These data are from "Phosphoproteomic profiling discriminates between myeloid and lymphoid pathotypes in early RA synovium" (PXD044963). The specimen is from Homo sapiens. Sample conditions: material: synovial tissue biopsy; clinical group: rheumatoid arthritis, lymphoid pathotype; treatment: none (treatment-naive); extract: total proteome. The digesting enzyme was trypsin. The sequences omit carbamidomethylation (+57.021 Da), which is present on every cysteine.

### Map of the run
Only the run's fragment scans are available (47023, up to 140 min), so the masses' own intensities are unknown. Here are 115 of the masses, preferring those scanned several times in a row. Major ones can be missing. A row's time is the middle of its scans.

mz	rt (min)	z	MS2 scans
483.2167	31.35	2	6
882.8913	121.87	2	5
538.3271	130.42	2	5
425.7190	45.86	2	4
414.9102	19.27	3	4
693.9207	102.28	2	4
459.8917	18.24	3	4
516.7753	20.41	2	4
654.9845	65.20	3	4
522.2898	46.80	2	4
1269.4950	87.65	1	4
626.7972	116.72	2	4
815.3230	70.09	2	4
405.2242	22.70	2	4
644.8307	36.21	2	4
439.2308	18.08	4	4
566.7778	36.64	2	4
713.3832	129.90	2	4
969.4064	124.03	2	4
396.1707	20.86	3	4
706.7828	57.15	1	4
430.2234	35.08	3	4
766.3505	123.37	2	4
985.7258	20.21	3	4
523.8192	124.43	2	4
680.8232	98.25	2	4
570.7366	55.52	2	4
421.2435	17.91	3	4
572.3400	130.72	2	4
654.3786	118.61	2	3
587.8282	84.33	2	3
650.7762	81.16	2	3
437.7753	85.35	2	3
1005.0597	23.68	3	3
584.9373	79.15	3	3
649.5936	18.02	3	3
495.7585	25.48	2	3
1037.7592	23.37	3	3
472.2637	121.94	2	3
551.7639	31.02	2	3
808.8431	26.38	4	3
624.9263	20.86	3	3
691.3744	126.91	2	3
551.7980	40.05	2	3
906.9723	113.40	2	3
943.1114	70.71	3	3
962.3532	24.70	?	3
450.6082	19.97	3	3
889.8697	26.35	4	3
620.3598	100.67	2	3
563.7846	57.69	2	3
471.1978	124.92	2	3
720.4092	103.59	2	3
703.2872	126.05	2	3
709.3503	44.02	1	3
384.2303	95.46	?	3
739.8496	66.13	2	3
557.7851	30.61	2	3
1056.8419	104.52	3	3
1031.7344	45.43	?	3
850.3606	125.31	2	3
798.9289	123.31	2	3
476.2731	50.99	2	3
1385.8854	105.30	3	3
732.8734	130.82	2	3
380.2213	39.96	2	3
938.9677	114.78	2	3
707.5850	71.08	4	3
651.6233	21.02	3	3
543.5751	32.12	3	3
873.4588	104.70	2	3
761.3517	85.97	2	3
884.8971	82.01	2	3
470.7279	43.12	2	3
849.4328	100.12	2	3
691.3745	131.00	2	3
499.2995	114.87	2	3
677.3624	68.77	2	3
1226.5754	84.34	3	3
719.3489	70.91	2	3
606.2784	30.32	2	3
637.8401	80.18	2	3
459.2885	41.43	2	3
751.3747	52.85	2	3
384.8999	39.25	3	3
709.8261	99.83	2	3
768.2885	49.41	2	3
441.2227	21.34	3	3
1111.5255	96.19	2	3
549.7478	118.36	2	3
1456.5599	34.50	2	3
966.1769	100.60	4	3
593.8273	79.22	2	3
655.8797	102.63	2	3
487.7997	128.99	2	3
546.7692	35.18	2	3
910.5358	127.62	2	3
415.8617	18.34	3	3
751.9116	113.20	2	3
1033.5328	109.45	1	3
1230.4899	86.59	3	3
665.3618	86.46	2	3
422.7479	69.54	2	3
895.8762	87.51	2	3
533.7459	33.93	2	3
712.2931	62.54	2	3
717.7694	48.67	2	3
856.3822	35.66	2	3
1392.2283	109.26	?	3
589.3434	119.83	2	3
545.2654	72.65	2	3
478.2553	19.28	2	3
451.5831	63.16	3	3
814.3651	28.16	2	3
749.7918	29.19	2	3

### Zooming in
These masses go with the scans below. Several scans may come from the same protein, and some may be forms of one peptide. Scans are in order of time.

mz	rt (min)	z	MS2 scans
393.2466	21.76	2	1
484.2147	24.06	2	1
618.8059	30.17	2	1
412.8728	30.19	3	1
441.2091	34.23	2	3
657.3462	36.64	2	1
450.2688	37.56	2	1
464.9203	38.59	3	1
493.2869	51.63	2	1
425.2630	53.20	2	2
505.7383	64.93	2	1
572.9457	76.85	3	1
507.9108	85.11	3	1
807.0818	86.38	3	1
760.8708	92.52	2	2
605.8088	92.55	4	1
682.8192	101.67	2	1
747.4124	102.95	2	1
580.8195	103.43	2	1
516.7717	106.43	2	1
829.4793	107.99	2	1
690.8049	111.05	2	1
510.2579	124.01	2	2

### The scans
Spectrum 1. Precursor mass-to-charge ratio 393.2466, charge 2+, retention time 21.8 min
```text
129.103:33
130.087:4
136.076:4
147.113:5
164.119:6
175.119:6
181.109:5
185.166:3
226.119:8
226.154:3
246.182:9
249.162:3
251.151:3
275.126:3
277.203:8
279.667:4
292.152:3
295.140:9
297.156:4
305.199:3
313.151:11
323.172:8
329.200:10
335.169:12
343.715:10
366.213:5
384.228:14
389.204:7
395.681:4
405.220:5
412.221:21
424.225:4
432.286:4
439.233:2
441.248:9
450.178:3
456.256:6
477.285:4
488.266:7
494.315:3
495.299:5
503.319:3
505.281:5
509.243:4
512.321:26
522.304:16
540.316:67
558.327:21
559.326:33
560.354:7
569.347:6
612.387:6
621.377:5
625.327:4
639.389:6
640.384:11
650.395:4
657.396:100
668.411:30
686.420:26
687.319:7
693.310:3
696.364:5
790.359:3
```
Labelled peaks: PGA internal = 226.119 | b2 = 226.154 | y2 = 246.182 | PGAS internal = 313.151 | y7++ = 329.200 | PGASV internal = 412.221 | b5-NH3 = 424.225 | y4 = 432.286 | b5 = 441.248 | y5 = 503.319 | a6 = 512.321 | b6-H2O = 522.304 | b6 = 540.316 | y7-H2O = 639.389 | b7-H2O = 650.395 | y7 = 657.396 | b7 = 668.411
Interpretation: KPGASVKV, near certain

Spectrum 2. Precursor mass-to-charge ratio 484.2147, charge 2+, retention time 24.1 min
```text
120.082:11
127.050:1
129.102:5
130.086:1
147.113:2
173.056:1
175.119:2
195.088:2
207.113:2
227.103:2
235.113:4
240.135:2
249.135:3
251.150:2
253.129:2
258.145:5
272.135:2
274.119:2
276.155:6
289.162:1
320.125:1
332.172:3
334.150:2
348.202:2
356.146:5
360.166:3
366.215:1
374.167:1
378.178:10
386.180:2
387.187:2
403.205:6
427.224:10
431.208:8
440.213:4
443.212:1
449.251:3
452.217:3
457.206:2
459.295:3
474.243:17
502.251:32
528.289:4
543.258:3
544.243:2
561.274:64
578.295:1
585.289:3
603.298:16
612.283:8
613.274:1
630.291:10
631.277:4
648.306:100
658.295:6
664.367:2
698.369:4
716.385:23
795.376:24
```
Labelled peaks: imm(F) = 120.082 | b2 = 173.056 | y1 = 175.119 | y2-NH3 = 272.135 | y2 = 289.162 | b3 = 320.125 | y3-NH3 = 386.180 | y3 = 403.205 | y4 = 474.243 | y5-H2O = 543.258 | y5-NH3 = 544.243 | y5 = 561.274 | y6-H2O = 630.291 | y6-NH3 = 631.277 | y6 = 648.306 | y7 = 795.376
Interpretation: GDFSSANNR, near certain

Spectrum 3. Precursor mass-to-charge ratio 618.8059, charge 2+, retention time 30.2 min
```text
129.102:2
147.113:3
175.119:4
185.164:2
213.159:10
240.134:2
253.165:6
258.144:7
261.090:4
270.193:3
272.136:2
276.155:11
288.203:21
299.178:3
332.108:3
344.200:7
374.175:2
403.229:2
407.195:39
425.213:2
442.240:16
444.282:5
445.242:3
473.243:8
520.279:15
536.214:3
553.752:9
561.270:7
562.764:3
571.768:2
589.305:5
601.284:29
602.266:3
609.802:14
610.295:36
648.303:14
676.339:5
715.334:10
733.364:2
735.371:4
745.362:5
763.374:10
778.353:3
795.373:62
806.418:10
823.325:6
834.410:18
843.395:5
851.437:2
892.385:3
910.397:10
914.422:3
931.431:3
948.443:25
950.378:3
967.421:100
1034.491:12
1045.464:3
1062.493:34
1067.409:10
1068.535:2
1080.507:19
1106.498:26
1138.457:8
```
Relative to scan 2, the neutral mass is about 269.18 Da heavier. The peaks in common include scan 2's y1, y5, y6 and y7. Shifted by that mass: scan 2's b2 to 442.240 (b4 here), b3 to 589.305 (b5 here).
Labelled peaks: y1 = 175.119 | b2-NH3 = 253.165 | b2 = 270.193 | y2-NH3 = 272.136 | b4-NH3 = 425.213 | b4 = 442.240 | y10-NH3++ = 553.752 | y5 = 561.270 | b5 = 589.305 | precursor-H2O++ = 609.802 | precursor-NH3++ = 610.295 | y6 = 648.303 | b6 = 676.339 | b7-H2O = 745.362 | b7 = 763.374 | y7-NH3 = 778.353 | y7 = 795.373 | a8 = 806.418 | b8 = 834.410 | y8-H2O = 892.385 | y8 = 910.397 | b9-NH3 = 931.431 | b9 = 948.443 | y9 = 967.421 | b10-NH3 = 1045.464 | b10 = 1062.493 | y10-NH3 = 1106.498
Interpretation: LRGDFSSANNR, near certain

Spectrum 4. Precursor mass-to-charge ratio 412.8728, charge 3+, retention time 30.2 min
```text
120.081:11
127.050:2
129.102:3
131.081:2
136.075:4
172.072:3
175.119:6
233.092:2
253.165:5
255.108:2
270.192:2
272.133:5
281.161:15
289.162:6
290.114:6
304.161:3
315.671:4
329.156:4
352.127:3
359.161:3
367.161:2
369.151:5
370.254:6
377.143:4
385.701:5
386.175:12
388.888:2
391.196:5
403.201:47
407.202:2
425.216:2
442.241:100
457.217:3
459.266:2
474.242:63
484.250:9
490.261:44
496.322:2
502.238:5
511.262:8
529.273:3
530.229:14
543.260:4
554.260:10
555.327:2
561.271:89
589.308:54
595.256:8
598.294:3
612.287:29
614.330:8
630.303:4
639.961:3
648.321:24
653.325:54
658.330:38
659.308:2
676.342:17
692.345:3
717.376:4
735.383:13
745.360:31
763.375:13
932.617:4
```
The same neutral mass as scan 3, at another charge and at about the same time. Shared peaks include that scan's b2, b4, b5, b6, b7, y1 and y5.
Labelled peaks: imm(F) = 120.081 | y1 = 175.119 | b2-NH3 = 253.165 | b2 = 270.192 | y2-NH3 = 272.133 | y2 = 289.162 | RGD internal = 329.156 | y3-NH3 = 386.175 | y3 = 403.201 | precursor-NH3+++ = 407.202 | b4-NH3 = 425.216 | b4 = 442.241 | y4-NH3 = 457.217 | y4 = 474.242 | y5-H2O = 543.260 | y5 = 561.271 | b5 = 589.308 | b6-H2O = 658.330 | b6-NH3 = 659.308 | b6 = 676.342 | a7 = 735.383 | b7-H2O = 745.360 | b7 = 763.375
Interpretation: LRGDFSSANNR, near certain

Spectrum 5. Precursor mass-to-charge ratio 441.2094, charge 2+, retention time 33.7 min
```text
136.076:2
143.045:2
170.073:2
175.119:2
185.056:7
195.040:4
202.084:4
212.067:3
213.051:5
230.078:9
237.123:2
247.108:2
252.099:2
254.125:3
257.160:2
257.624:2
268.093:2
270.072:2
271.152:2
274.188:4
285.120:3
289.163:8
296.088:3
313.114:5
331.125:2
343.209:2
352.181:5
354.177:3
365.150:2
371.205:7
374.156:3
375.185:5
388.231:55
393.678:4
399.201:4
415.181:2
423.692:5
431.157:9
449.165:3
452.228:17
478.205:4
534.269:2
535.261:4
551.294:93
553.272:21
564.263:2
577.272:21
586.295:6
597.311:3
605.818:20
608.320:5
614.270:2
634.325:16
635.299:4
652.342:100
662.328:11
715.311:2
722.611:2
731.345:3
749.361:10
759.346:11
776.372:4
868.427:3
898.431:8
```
Labelled peaks: imm(Y) = 136.076 | a2 = 202.084 | b2-H2O = 212.067 | b2-NH3 = 213.051 | b2 = 230.078 | y2-NH3 = 257.160 | NR internal = 271.152 | y2 = 274.188 | b3-H2O = 313.114 | b3 = 331.125 | y3-NH3 = 371.205 | b6-NH3++ = 374.156 | y6-NH3++ = 375.185 | y3 = 388.231 | y4-NH3 = 534.269 | TYNR internal = 535.261 | y4 = 551.294 | y5 = 652.342 | y6-NH3 = 749.361
Interpretation: DNTYNRV, near certain

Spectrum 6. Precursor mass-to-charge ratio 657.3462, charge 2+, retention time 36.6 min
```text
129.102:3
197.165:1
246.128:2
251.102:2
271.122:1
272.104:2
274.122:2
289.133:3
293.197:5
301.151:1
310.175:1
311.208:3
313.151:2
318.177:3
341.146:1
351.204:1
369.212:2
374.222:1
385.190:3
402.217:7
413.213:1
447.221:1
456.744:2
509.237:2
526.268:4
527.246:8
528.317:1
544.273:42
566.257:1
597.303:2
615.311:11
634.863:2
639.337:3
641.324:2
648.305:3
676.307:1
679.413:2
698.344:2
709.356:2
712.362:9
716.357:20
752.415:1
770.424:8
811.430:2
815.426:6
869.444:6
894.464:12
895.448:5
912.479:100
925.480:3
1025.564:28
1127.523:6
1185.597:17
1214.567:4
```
Labelled peaks: y1-H2O = 129.102 | CL-CO internal = 246.128 | b2-H2O = 271.122 | b2-NH3 = 272.104 | CL internal = 274.122 | b2 = 289.133 | y3-NH3 = 301.151 | y3 = 318.177 | PEN internal = 341.146 | PVTA internal = 369.212 | a3 = 374.222 | b3-NH3 = 385.190 | b3 = 402.217 | y4 = 447.221 | y9++ = 456.744 | y5-NH3 = 527.246 | y5 = 544.273 | y6-H2O = 597.303 | y6 = 615.311 | y7-H2O = 698.344 | y7 = 716.357 | b7-H2O = 752.415 | b7 = 770.424 | y8 = 815.426 | y9-H2O = 894.464 | y9-NH3 = 895.448 | y9 = 912.479 | y10 = 1025.564 | y11 = 1185.597
Interpretation: KCLPVTAPENGK, near certain

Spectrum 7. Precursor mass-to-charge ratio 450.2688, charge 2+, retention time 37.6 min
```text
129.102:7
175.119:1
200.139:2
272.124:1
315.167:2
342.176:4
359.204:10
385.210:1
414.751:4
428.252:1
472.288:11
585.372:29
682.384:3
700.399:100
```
Labelled peaks: y1 = 175.119 | b2 = 200.139 | b3 = 315.167 | y3-NH3 = 342.176 | y3 = 359.204 | y7++ = 414.751 | b4 = 428.252 | y4 = 472.288 | y5 = 585.372 | y6-H2O = 682.384 | y6 = 700.399
Interpretation: AKDLLPSR, near certain

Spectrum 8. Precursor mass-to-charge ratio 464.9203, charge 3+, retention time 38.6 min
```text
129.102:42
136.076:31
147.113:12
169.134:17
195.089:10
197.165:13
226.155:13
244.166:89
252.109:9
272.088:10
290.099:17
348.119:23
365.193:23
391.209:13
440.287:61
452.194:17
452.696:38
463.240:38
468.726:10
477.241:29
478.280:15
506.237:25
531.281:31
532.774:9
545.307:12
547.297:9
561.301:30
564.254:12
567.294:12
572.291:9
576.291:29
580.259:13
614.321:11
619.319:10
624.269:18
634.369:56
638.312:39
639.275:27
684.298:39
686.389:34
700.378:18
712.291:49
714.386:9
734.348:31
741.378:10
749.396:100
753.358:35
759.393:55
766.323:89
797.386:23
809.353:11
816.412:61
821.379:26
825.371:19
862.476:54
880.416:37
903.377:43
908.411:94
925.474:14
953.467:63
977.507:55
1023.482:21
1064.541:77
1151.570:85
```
Labelled peaks: y1-H2O = 129.102 | y1 = 147.113 | GH internal = 195.089 | y2-H2O = 226.155 | y2 = 244.166 | SSD-H2O internal = 272.088 | SSD internal = 290.099 | GHPV internal = 391.209 | y4 = 440.287 | b9-NH3++ = 468.726 | b9++ = 477.241 | b5 = 531.281 | y10++ = 532.774 | y11++ = 576.291 | y6 = 634.369 | b7-H2O = 741.378 | y7 = 749.396 | b7 = 759.393 | b8 = 816.412 | y8 = 862.476 | a9 = 925.474 | b9 = 953.467 | y9 = 977.507 | y10 = 1064.541 | y11 = 1151.570
Interpretation: KISSDLDGHPVPK, near certain

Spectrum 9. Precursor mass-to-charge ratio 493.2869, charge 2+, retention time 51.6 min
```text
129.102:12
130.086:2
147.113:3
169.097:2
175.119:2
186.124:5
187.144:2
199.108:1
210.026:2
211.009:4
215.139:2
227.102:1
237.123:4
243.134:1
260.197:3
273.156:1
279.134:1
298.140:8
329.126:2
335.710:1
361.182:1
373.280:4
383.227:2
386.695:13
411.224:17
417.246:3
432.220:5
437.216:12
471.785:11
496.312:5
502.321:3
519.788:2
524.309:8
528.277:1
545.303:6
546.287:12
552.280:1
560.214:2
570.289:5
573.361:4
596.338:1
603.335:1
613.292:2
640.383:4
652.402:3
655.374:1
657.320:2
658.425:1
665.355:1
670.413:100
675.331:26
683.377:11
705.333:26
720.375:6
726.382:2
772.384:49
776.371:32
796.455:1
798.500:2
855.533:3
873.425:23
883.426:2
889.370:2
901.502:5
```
Labelled peaks: y1-H2O = 129.102 | y1-NH3 = 130.086 | y1 = 147.113 | y2 = 260.197 | PAE internal = 298.140 | y6++ = 335.710 | y3 = 373.280 | b8-H2O++ = 411.224 | y4 = 502.321 | PAELL internal = 524.309 | y5 = 573.361 | b6 = 613.292 | y6-H2O = 652.402 | y6 = 670.413 | b7 = 726.382 | y7 = 798.500 | y8 = 855.533
Interpretation: [Carbamyl]-SGKPAELLK, very likely

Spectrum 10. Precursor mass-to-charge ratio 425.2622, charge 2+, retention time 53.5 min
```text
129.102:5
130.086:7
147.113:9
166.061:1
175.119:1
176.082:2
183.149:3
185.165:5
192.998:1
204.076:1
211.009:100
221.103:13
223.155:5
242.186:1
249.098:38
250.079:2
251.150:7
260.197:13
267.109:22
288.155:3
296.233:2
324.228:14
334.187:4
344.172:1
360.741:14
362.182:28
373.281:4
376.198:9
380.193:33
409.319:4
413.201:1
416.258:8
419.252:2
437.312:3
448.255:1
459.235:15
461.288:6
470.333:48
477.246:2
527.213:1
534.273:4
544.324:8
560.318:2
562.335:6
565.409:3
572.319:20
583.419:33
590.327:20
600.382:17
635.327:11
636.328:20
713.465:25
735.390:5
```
Labelled peaks: y1-H2O = 129.102 | y1-NH3 = 130.086 | y1 = 147.113 | HL-CO internal = 223.155 | y2-H2O = 242.186 | b2-H2O = 249.098 | b2-NH3 = 250.079 | HL internal = 251.150 | y2 = 260.197 | b2 = 267.109 | LPL internal = 324.228 | y6++ = 360.741 | b3-H2O = 362.182 | y3 = 373.281 | b3 = 380.193 | precursor-H2O++ = 416.258 | LPLI internal = 437.312 | b4-H2O = 459.235 | HLPL internal = 461.288 | y4 = 470.333 | b4 = 477.246 | a5 = 562.335 | b5-H2O = 572.319 | y5 = 583.419 | b5 = 590.327
Interpretation: Q[Deamidated]HLPLIK, near certain

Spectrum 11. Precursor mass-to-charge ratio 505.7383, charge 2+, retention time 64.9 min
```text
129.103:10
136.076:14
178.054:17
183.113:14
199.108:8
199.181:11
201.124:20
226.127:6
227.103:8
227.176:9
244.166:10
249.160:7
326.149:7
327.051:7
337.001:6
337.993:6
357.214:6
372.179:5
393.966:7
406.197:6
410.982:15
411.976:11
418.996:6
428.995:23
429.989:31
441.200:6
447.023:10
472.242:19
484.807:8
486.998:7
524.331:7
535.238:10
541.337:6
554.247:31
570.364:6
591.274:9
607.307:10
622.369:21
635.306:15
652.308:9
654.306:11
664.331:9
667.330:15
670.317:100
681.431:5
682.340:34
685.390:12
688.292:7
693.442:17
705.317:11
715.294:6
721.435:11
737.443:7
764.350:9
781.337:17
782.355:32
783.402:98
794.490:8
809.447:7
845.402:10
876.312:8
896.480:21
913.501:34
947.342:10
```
Labelled peaks: imm(Y) = 136.076 | a2 = 201.124 | y4 = 554.247 | y5 = 667.330 | b6-H2O = 682.340 | y6-H2O = 764.350 | y6 = 782.355 | b7-H2O = 845.402
Interpretation: EVDLKDYE, likely

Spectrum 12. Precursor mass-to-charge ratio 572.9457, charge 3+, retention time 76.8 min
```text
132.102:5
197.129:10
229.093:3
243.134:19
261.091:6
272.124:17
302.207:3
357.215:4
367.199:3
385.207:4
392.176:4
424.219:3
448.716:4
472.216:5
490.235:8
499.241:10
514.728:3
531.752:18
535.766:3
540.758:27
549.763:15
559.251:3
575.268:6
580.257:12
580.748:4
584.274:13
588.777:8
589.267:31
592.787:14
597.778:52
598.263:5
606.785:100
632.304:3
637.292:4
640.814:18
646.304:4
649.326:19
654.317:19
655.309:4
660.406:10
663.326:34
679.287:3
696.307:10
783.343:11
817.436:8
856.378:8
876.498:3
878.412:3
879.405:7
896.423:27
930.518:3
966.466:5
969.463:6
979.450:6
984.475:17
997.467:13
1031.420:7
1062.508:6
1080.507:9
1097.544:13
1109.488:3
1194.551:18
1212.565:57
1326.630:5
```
Labelled peaks: y1 = 132.102 | b2 = 229.093 | y2-H2O = 243.134 | ME internal = 261.091 | b7++ = 392.176 | b8++ = 448.716 | b4 = 472.216 | b9-H2O++ = 490.235 | b9++ = 499.241 | b10-H2O++ = 540.758 | b10++ = 549.763 | b5 = 559.251 | b11-H2O++ = 597.778 | b11++ = 606.785 | b12-H2O++ = 654.317 | b12++ = 663.326 | b6-NH3 = 679.287 | b6 = 696.307 | b7 = 783.343 | b8-H2O = 878.412 | b8-NH3 = 879.405 | b8 = 896.423 | b9 = 997.467 | b10-H2O = 1080.507 | b11-H2O = 1194.551 | b11 = 1212.565
Interpretation: NNKDSHSLTTNIMEI, near certain

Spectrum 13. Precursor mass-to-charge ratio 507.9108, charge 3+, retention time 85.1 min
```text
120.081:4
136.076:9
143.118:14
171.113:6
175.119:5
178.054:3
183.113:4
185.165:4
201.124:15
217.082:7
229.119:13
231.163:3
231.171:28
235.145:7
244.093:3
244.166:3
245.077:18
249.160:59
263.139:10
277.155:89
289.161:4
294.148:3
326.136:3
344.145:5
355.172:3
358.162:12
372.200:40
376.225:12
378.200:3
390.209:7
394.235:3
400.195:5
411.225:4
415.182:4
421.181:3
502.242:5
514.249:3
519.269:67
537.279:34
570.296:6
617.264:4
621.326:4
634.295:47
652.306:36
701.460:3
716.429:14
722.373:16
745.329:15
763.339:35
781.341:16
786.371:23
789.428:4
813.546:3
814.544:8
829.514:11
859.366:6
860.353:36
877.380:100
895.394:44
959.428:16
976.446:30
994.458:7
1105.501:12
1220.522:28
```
Labelled peaks: imm(F) = 120.081 | a2 = 143.118 | b2 = 171.113 | y1 = 175.119 | ID-CO internal = 201.124 | DE-CO internal = 217.082 | ID internal = 229.119 | NQ[Deamidated] internal = 244.093 | DE internal = 245.077 | y2 = 289.161 | DEV-H2O internal = 326.136 | DEV internal = 344.145 | IDE internal = 358.162 | y3-H2O = 372.200 | y3 = 390.209 | precursor-NH3+++ = 502.242 | y4-H2O = 519.269 | y4 = 537.279 | y5-H2O = 634.295 | y5 = 652.306 | y6-H2O = 763.339 | y6 = 781.341 | y7-H2O = 877.380 | y7 = 895.394 | y8-H2O = 976.446 | y8 = 994.458 | y9-H2O = 1105.501 | y10-H2O = 1220.522
Interpretation: GLIDEVNQ[Deamidated]DFTNR, very likely; or GLIDEVN[Deamidated]QDFTNR, long shot
The fragments leave the site open.

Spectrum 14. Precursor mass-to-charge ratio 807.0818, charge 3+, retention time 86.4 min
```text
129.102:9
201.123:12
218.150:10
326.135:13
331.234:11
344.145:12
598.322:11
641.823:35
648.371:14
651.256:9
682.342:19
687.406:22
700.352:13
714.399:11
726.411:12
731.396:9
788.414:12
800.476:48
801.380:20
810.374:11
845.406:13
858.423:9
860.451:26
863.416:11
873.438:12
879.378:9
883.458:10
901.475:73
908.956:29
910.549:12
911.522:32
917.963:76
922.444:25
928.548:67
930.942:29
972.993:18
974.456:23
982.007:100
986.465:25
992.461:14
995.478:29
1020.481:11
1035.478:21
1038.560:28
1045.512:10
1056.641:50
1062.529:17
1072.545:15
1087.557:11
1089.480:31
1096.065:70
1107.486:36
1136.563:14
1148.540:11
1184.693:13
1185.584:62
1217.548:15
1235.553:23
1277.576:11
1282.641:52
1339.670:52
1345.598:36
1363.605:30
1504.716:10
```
Labelled peaks: y1-H2O = 129.102 | a2 = 201.123 | y2 = 218.150 | b3-H2O = 326.135 | y3 = 331.234 | b3 = 344.145 | y11-NH3++ = 648.371 | b6-H2O = 682.342 | y6 = 687.406 | b6 = 700.352 | y12++ = 714.399 | b13-H2O++ = 801.380 | b13++ = 810.374 | b7-H2O = 845.406 | b14-NH3++ = 858.423 | y14++ = 860.451 | b7 = 863.416 | y15-H2O++ = 908.956 | y8-H2O = 910.549 | y8-NH3 = 911.522 | y15++ = 917.963 | b15-H2O++ = 922.444 | y8 = 928.548 | y16-H2O++ = 972.993 | b8-H2O = 974.456 | y16++ = 982.007 | b16-H2O++ = 986.465 | b8 = 992.461 | b16++ = 995.478 | y17++ = 1038.560 | y9 = 1056.641 | y18-NH3++ = 1087.557 | b9-H2O = 1089.480 | y18++ = 1096.065 | b9 = 1107.486 | y10 = 1184.693 | b10-H2O = 1217.548 | b10 = 1235.553 | b11-H2O = 1345.598 | b11 = 1363.605
Interpretation: EVDLKDYEDQQKQLEQVIAK, near certain

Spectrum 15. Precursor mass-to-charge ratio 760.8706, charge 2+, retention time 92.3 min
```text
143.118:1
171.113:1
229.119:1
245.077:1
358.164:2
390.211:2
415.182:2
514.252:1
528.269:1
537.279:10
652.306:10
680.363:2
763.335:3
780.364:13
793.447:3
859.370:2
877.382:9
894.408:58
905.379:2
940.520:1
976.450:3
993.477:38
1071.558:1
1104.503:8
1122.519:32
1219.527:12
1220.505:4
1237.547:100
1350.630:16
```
Relative to scan 13, the neutral mass is about 0.98 Da lighter. Shared peaks include scan 13's b2, y3, y4 and y5. Shifted by that mass: that scan's y6 to 780.364, y7 to 894.408, y8 to 993.477.
Labelled peaks: a2 = 143.118 | b2 = 171.113 | ID internal = 229.119 | DE internal = 245.077 | IDE internal = 358.164 | y3 = 390.211 | b5 = 528.269 | y4 = 537.279 | y5 = 652.306 | y6-NH3 = 763.335 | y6 = 780.364 | y7-NH3 = 877.382 | y7 = 894.408 | y8-NH3 = 976.450 | y8 = 993.477 | y9-H2O = 1104.503 | y9 = 1122.519 | y10-H2O = 1219.527 | y10 = 1237.547 | y11 = 1350.630
Interpretation: GLIDEVNQDFTNR, near certain

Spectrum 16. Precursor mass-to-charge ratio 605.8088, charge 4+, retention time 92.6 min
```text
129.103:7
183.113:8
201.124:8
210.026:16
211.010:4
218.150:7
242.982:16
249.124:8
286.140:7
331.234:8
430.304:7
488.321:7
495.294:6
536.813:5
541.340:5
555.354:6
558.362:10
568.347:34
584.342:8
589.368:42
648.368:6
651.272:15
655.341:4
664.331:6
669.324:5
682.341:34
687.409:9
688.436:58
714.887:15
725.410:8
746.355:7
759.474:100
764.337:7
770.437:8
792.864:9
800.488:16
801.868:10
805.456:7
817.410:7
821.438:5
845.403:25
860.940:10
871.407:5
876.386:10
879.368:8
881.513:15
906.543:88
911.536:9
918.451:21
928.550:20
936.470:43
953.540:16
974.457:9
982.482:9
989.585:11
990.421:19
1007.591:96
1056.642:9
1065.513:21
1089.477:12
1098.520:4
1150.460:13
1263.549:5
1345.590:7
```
Against scan 14, this peptide measures about 0.98 Da heavier. The peaks in common include that scan's y2, y3, y6, y8 and y9. Shifted by that mass, divided by the ion's charge: that scan's y12++ to 714.887, y14++ to 860.940, y15++ to 918.451.
Labelled peaks: y1-H2O = 129.103 | a2 = 201.124 | y2 = 218.150 | y3 = 331.234 | y4 = 430.304 | y5-NH3 = 541.340 | y5 = 558.362 | y10-NH3++ = 584.342 | y11-H2O++ = 648.368 | y16+++ = 655.341 | b6-H2O = 682.341 | y6 = 687.409 | y12++ = 714.887 | y7 = 800.488 | b13-H2O++ = 801.868 | b7-H2O = 845.403 | y14++ = 860.940 | y15++ = 918.451 | y8 = 928.550 | b8-H2O = 974.457 | y9 = 1056.642 | b9-H2O = 1089.477
Interpretation: EVDLKDYEDQ[Deamidated]QKQLEQVIAK, toss-up; or EVDLKDYEDQQ[Deamidated]KQLEQVIAK, toss-up
The fragments leave the site open.

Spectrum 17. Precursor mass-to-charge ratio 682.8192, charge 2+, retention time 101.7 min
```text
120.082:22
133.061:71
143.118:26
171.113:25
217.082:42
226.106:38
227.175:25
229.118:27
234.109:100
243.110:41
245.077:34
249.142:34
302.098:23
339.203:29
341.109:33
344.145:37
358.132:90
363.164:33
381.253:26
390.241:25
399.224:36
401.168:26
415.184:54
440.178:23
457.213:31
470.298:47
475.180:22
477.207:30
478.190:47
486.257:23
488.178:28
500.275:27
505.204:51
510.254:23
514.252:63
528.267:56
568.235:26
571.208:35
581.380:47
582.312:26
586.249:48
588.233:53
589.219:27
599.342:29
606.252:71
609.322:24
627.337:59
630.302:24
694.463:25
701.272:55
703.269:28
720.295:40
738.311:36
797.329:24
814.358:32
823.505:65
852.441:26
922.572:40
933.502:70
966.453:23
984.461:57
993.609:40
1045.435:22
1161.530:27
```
Against scan 15, the neutral mass is about 156.10 Da lighter. Recurring here: that scan's b2 and b5. Shifted by that mass: scan 15's y3 to 234.109 (y2 here), y7 to 738.311 (y6 here).
Labelled peaks: imm(F) = 120.082 | y1 = 133.061 | a2 = 143.118 | b2 = 171.113 | y2-NH3 = 217.082 | y2 = 234.109 | DEV internal = 344.145 | y3-H2O = 363.164 | b4 = 399.224 | y4-H2O = 478.190 | a5 = 500.275 | NQDF internal = 505.204 | b5-H2O = 510.254 | b5 = 528.267 | a6 = 599.342 | y5-H2O = 606.252 | b6-H2O = 609.322 | b6 = 627.337 | y6-H2O = 720.295 | y6 = 738.311 | b9-H2O = 966.453 | b9 = 984.461
Interpretation: GLIDEVNQDFTN, near certain

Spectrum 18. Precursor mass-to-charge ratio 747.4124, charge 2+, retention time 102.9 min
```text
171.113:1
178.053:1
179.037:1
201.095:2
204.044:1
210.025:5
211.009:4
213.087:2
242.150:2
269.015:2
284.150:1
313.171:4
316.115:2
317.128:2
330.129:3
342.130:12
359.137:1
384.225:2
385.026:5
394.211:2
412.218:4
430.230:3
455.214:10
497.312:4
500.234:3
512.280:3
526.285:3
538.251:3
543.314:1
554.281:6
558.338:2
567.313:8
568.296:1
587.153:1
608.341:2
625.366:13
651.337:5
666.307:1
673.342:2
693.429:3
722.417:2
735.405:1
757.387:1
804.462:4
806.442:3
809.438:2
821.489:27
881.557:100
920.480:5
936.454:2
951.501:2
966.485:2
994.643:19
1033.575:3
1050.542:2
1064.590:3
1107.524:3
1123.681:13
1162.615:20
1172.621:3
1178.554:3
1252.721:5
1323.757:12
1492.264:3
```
Labelled peaks: PDE internal = 342.130 | ALQA internal = 384.225 | PDEL internal = 455.214 | b5 = 497.312 | PVPDE internal = 538.251 | PDELV internal = 554.281 | b6-NH3 = 608.341 | b6 = 625.366 | PVPDEL internal = 651.337 | y6 = 673.342 | b7 = 722.417 | b8-NH3 = 804.462 | b8 = 821.489 | b10 = 1033.575 | y10-H2O = 1050.542 | b11 = 1162.615
Interpretation: LALQAQPVPDELVT, likely

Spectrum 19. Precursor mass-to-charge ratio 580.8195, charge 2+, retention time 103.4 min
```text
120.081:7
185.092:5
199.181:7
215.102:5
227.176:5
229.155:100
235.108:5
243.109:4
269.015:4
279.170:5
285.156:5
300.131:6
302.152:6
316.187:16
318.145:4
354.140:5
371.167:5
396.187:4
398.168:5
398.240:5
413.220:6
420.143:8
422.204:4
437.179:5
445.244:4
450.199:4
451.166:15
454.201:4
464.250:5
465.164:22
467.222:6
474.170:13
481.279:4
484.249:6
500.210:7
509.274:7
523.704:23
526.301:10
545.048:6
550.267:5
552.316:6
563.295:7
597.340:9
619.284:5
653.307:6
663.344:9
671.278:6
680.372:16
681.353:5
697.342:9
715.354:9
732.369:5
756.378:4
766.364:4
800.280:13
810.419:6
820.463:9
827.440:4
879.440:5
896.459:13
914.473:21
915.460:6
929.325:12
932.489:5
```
Labelled peaks: imm(F) = 120.081 | SP internal = 185.092 | a2 = 199.181 | b2 = 227.176 | y2 = 229.155 | FS internal = 235.108 | NQ internal = 243.109 | LGN internal = 285.156 | GNQ internal = 300.131 | y3 = 316.187 | GNQA internal = 371.167 | b4 = 398.240 | y4-H2O = 445.244 | b5-NH3 = 509.274 | b5 = 526.301 | b6 = 597.340 | b7-H2O = 680.372 | b7-NH3 = 681.353 | b8-H2O = 827.440 | b9-H2O = 914.473 | b9-NH3 = 915.460 | b9 = 932.489
Interpretation: LLGNQATFSPI, near certain

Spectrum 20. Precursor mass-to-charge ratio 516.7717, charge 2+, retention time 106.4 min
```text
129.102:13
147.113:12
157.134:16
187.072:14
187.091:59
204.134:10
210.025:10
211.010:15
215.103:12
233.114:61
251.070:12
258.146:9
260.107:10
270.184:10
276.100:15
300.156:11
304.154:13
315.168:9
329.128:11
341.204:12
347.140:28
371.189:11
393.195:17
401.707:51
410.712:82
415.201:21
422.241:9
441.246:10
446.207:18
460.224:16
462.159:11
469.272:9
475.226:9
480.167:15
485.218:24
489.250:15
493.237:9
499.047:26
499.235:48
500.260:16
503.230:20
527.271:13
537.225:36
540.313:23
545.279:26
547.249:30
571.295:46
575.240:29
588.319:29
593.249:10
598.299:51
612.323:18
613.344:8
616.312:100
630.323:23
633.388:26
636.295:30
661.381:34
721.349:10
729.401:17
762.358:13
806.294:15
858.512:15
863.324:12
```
Labelled peaks: a2 = 129.102 | y2-H2O = 215.103 | y2 = 233.114 | GLS internal = 258.146 | GMA internal = 260.107 | b3 = 270.184 | SGM internal = 276.100 | IAD internal = 300.156 | y3 = 304.154 | GLSG internal = 315.168 | SGMA internal = 347.140 | b6-H2O = 527.271 | b6 = 545.279 | a7 = 588.319 | b7-H2O = 598.299 | b7 = 616.312 | b8 = 729.401
Interpretation: VGLSGMAIADV, near certain

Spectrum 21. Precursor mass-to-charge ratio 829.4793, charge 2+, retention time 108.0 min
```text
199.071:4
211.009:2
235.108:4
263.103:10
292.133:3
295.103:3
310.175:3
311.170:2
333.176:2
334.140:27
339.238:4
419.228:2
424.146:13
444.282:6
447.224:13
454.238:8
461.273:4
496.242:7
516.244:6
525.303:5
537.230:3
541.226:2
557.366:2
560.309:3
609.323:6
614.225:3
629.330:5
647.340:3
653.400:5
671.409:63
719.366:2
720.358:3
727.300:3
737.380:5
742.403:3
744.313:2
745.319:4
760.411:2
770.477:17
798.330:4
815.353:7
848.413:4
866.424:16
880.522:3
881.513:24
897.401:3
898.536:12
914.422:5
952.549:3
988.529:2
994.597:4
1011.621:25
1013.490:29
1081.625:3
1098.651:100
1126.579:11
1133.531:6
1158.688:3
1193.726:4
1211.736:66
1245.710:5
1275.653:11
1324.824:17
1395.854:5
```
Labelled peaks: a2 = 235.108 | b2 = 263.103 | y3 = 333.176 | b3 = 334.140 | PLK internal = 339.238 | a4 = 419.228 | b4 = 447.224 | y4 = 461.273 | PLKDA internal = 525.303 | b5 = 560.309 | b6-H2O = 629.330 | b6 = 647.340 | y6-H2O = 653.400 | y6 = 671.409 | y7 = 770.477 | y8-H2O = 880.522 | y8-NH3 = 881.513 | y8 = 898.536 | y9-NH3 = 994.597 | y9 = 1011.621 | y10-NH3 = 1081.625 | y10 = 1098.651 | y11-H2O = 1193.726 | y11 = 1211.736 | y12 = 1324.824 | y13 = 1395.854
Interpretation: DFALLSLQVPLKDAK, near certain

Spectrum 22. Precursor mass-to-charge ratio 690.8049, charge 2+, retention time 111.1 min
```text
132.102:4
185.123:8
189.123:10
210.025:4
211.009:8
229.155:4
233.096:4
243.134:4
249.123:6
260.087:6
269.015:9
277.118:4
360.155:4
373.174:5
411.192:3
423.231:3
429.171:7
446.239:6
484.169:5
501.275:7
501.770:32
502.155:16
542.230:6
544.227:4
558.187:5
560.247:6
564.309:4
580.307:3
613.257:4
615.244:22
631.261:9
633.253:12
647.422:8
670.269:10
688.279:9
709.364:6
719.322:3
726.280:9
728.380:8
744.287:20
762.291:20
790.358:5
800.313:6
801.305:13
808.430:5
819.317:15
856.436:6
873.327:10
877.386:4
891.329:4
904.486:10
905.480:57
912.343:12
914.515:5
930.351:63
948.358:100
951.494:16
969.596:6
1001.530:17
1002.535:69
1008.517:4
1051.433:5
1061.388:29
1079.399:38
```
Labelled peaks: y2 = 189.123 | a2 = 233.096 | LE internal = 243.134 | SGD internal = 260.087 | b5-H2O = 502.155 | b6-H2O = 615.244 | b6 = 633.253 | b7-H2O = 744.287 | b7 = 762.291 | b8-H2O = 873.327 | b8 = 891.329 | b9-H2O = 930.351 | b9 = 948.358 | b10-H2O = 1061.388 | b10 = 1079.399
Interpretation: EMSGDLEEGMLAV, near certain

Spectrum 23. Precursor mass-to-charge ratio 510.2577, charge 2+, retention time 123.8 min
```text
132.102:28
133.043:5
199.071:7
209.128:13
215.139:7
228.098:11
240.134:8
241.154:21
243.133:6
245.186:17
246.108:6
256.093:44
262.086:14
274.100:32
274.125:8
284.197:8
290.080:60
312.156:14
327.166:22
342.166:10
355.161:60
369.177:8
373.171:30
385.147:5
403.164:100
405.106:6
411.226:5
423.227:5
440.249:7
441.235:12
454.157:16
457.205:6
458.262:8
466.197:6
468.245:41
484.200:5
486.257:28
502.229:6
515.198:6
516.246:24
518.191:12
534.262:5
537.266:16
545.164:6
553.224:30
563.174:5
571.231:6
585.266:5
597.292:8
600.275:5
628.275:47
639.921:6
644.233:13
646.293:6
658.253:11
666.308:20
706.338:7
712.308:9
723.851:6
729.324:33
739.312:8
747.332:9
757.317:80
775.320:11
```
Labelled peaks: y1 = 132.102 | imm(C(cam)) = 133.043 | EL-CO internal = 215.139 | EL internal = 243.133 | y2 = 245.186 | a3 = 246.108 | b3-H2O = 256.093 | CE-CO internal = 262.086 | b3 = 274.100 | CE internal = 290.080 | b4-H2O = 355.161 | b4 = 373.171 | LCE internal = 403.164 | a5 = 458.262 | b5-H2O = 468.245 | b5 = 486.257 | VLCE internal = 502.229 | y4-H2O = 516.246 | y4 = 534.262 | b6-H2O = 628.275 | b6 = 646.293 | a7 = 747.332 | b7-H2O = 757.317 | b7 = 775.320
Interpretation: DGTVLCELI, near certain

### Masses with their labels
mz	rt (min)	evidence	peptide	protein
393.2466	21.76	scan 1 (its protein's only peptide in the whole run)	KPGASVKV	IGHV7-4-1 (or a close relative) (rests on one peptide)
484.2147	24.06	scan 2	GDFSSANNR	FGA
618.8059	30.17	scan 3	LRGDFSSANNR	FGA
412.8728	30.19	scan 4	LRGDFSSANNR	FGA
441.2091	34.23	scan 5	DNTYNRV	FGA
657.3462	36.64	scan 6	KCLPVTAPENGK	CFH
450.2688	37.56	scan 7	AKDLLPSR	FGA
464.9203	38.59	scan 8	KISSDLDGHPVPK	TKT
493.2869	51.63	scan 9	[Carbamyl]-SGKPAELLK	TKT
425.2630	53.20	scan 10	Q[Deamidated]HLPLIK	FGA
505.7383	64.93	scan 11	EVDLKDYE (uncertain)	FGA, if the peptide is right
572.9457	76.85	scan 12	NNKDSHSLTTNIMEI	FGA
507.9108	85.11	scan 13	GLIDEVNQ[Deamidated]DFTNR (site uncertain)	FGA
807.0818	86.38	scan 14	EVDLKDYEDQQKQLEQVIAK	FGA
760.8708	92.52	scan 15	GLIDEVNQDFTNR	FGA
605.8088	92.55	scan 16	EVDLKDYEDQ[Deamidated]QKQLEQVIAK (site uncertain)	FGA
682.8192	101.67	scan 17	GLIDEVNQDFTN	FGA
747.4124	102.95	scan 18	LALQAQPVPDELVT (uncertain)	ANK1, if the peptide is right
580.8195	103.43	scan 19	LLGNQATFSPI	ANK1
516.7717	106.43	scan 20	VGLSGMAIADV	C4A (or a close relative)
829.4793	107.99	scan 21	DFALLSLQVPLKDAK	C4A (or a close relative)
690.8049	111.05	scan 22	EMSGDLEEGMLAV	ANXA11
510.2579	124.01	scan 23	DGTVLCELI	TAGLN2

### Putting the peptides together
- Scans 2, 3, 4, 5, 7, 10, 12, 13, 14, 15, 16 and 17: 9 peptides of Fibrinogen alpha chain (FGA, P02671). These scans cover residues 72-84, 98-130, 191-216 and 219-225 of its 866 residues. Scan 11 may belong here too.
- Scans 8 and 9: 2 peptides of Transketolase (TKT, P29401). These scans cover residues 102-114 and 595-603 of its 623 residues.
- Scans 20 and 21: 2 peptides of Complement C4-A (C4A, P0C0L4). These scans cover residues 81-95 and 1478-1488 of its 1744 residues. Each could also come from a close relative.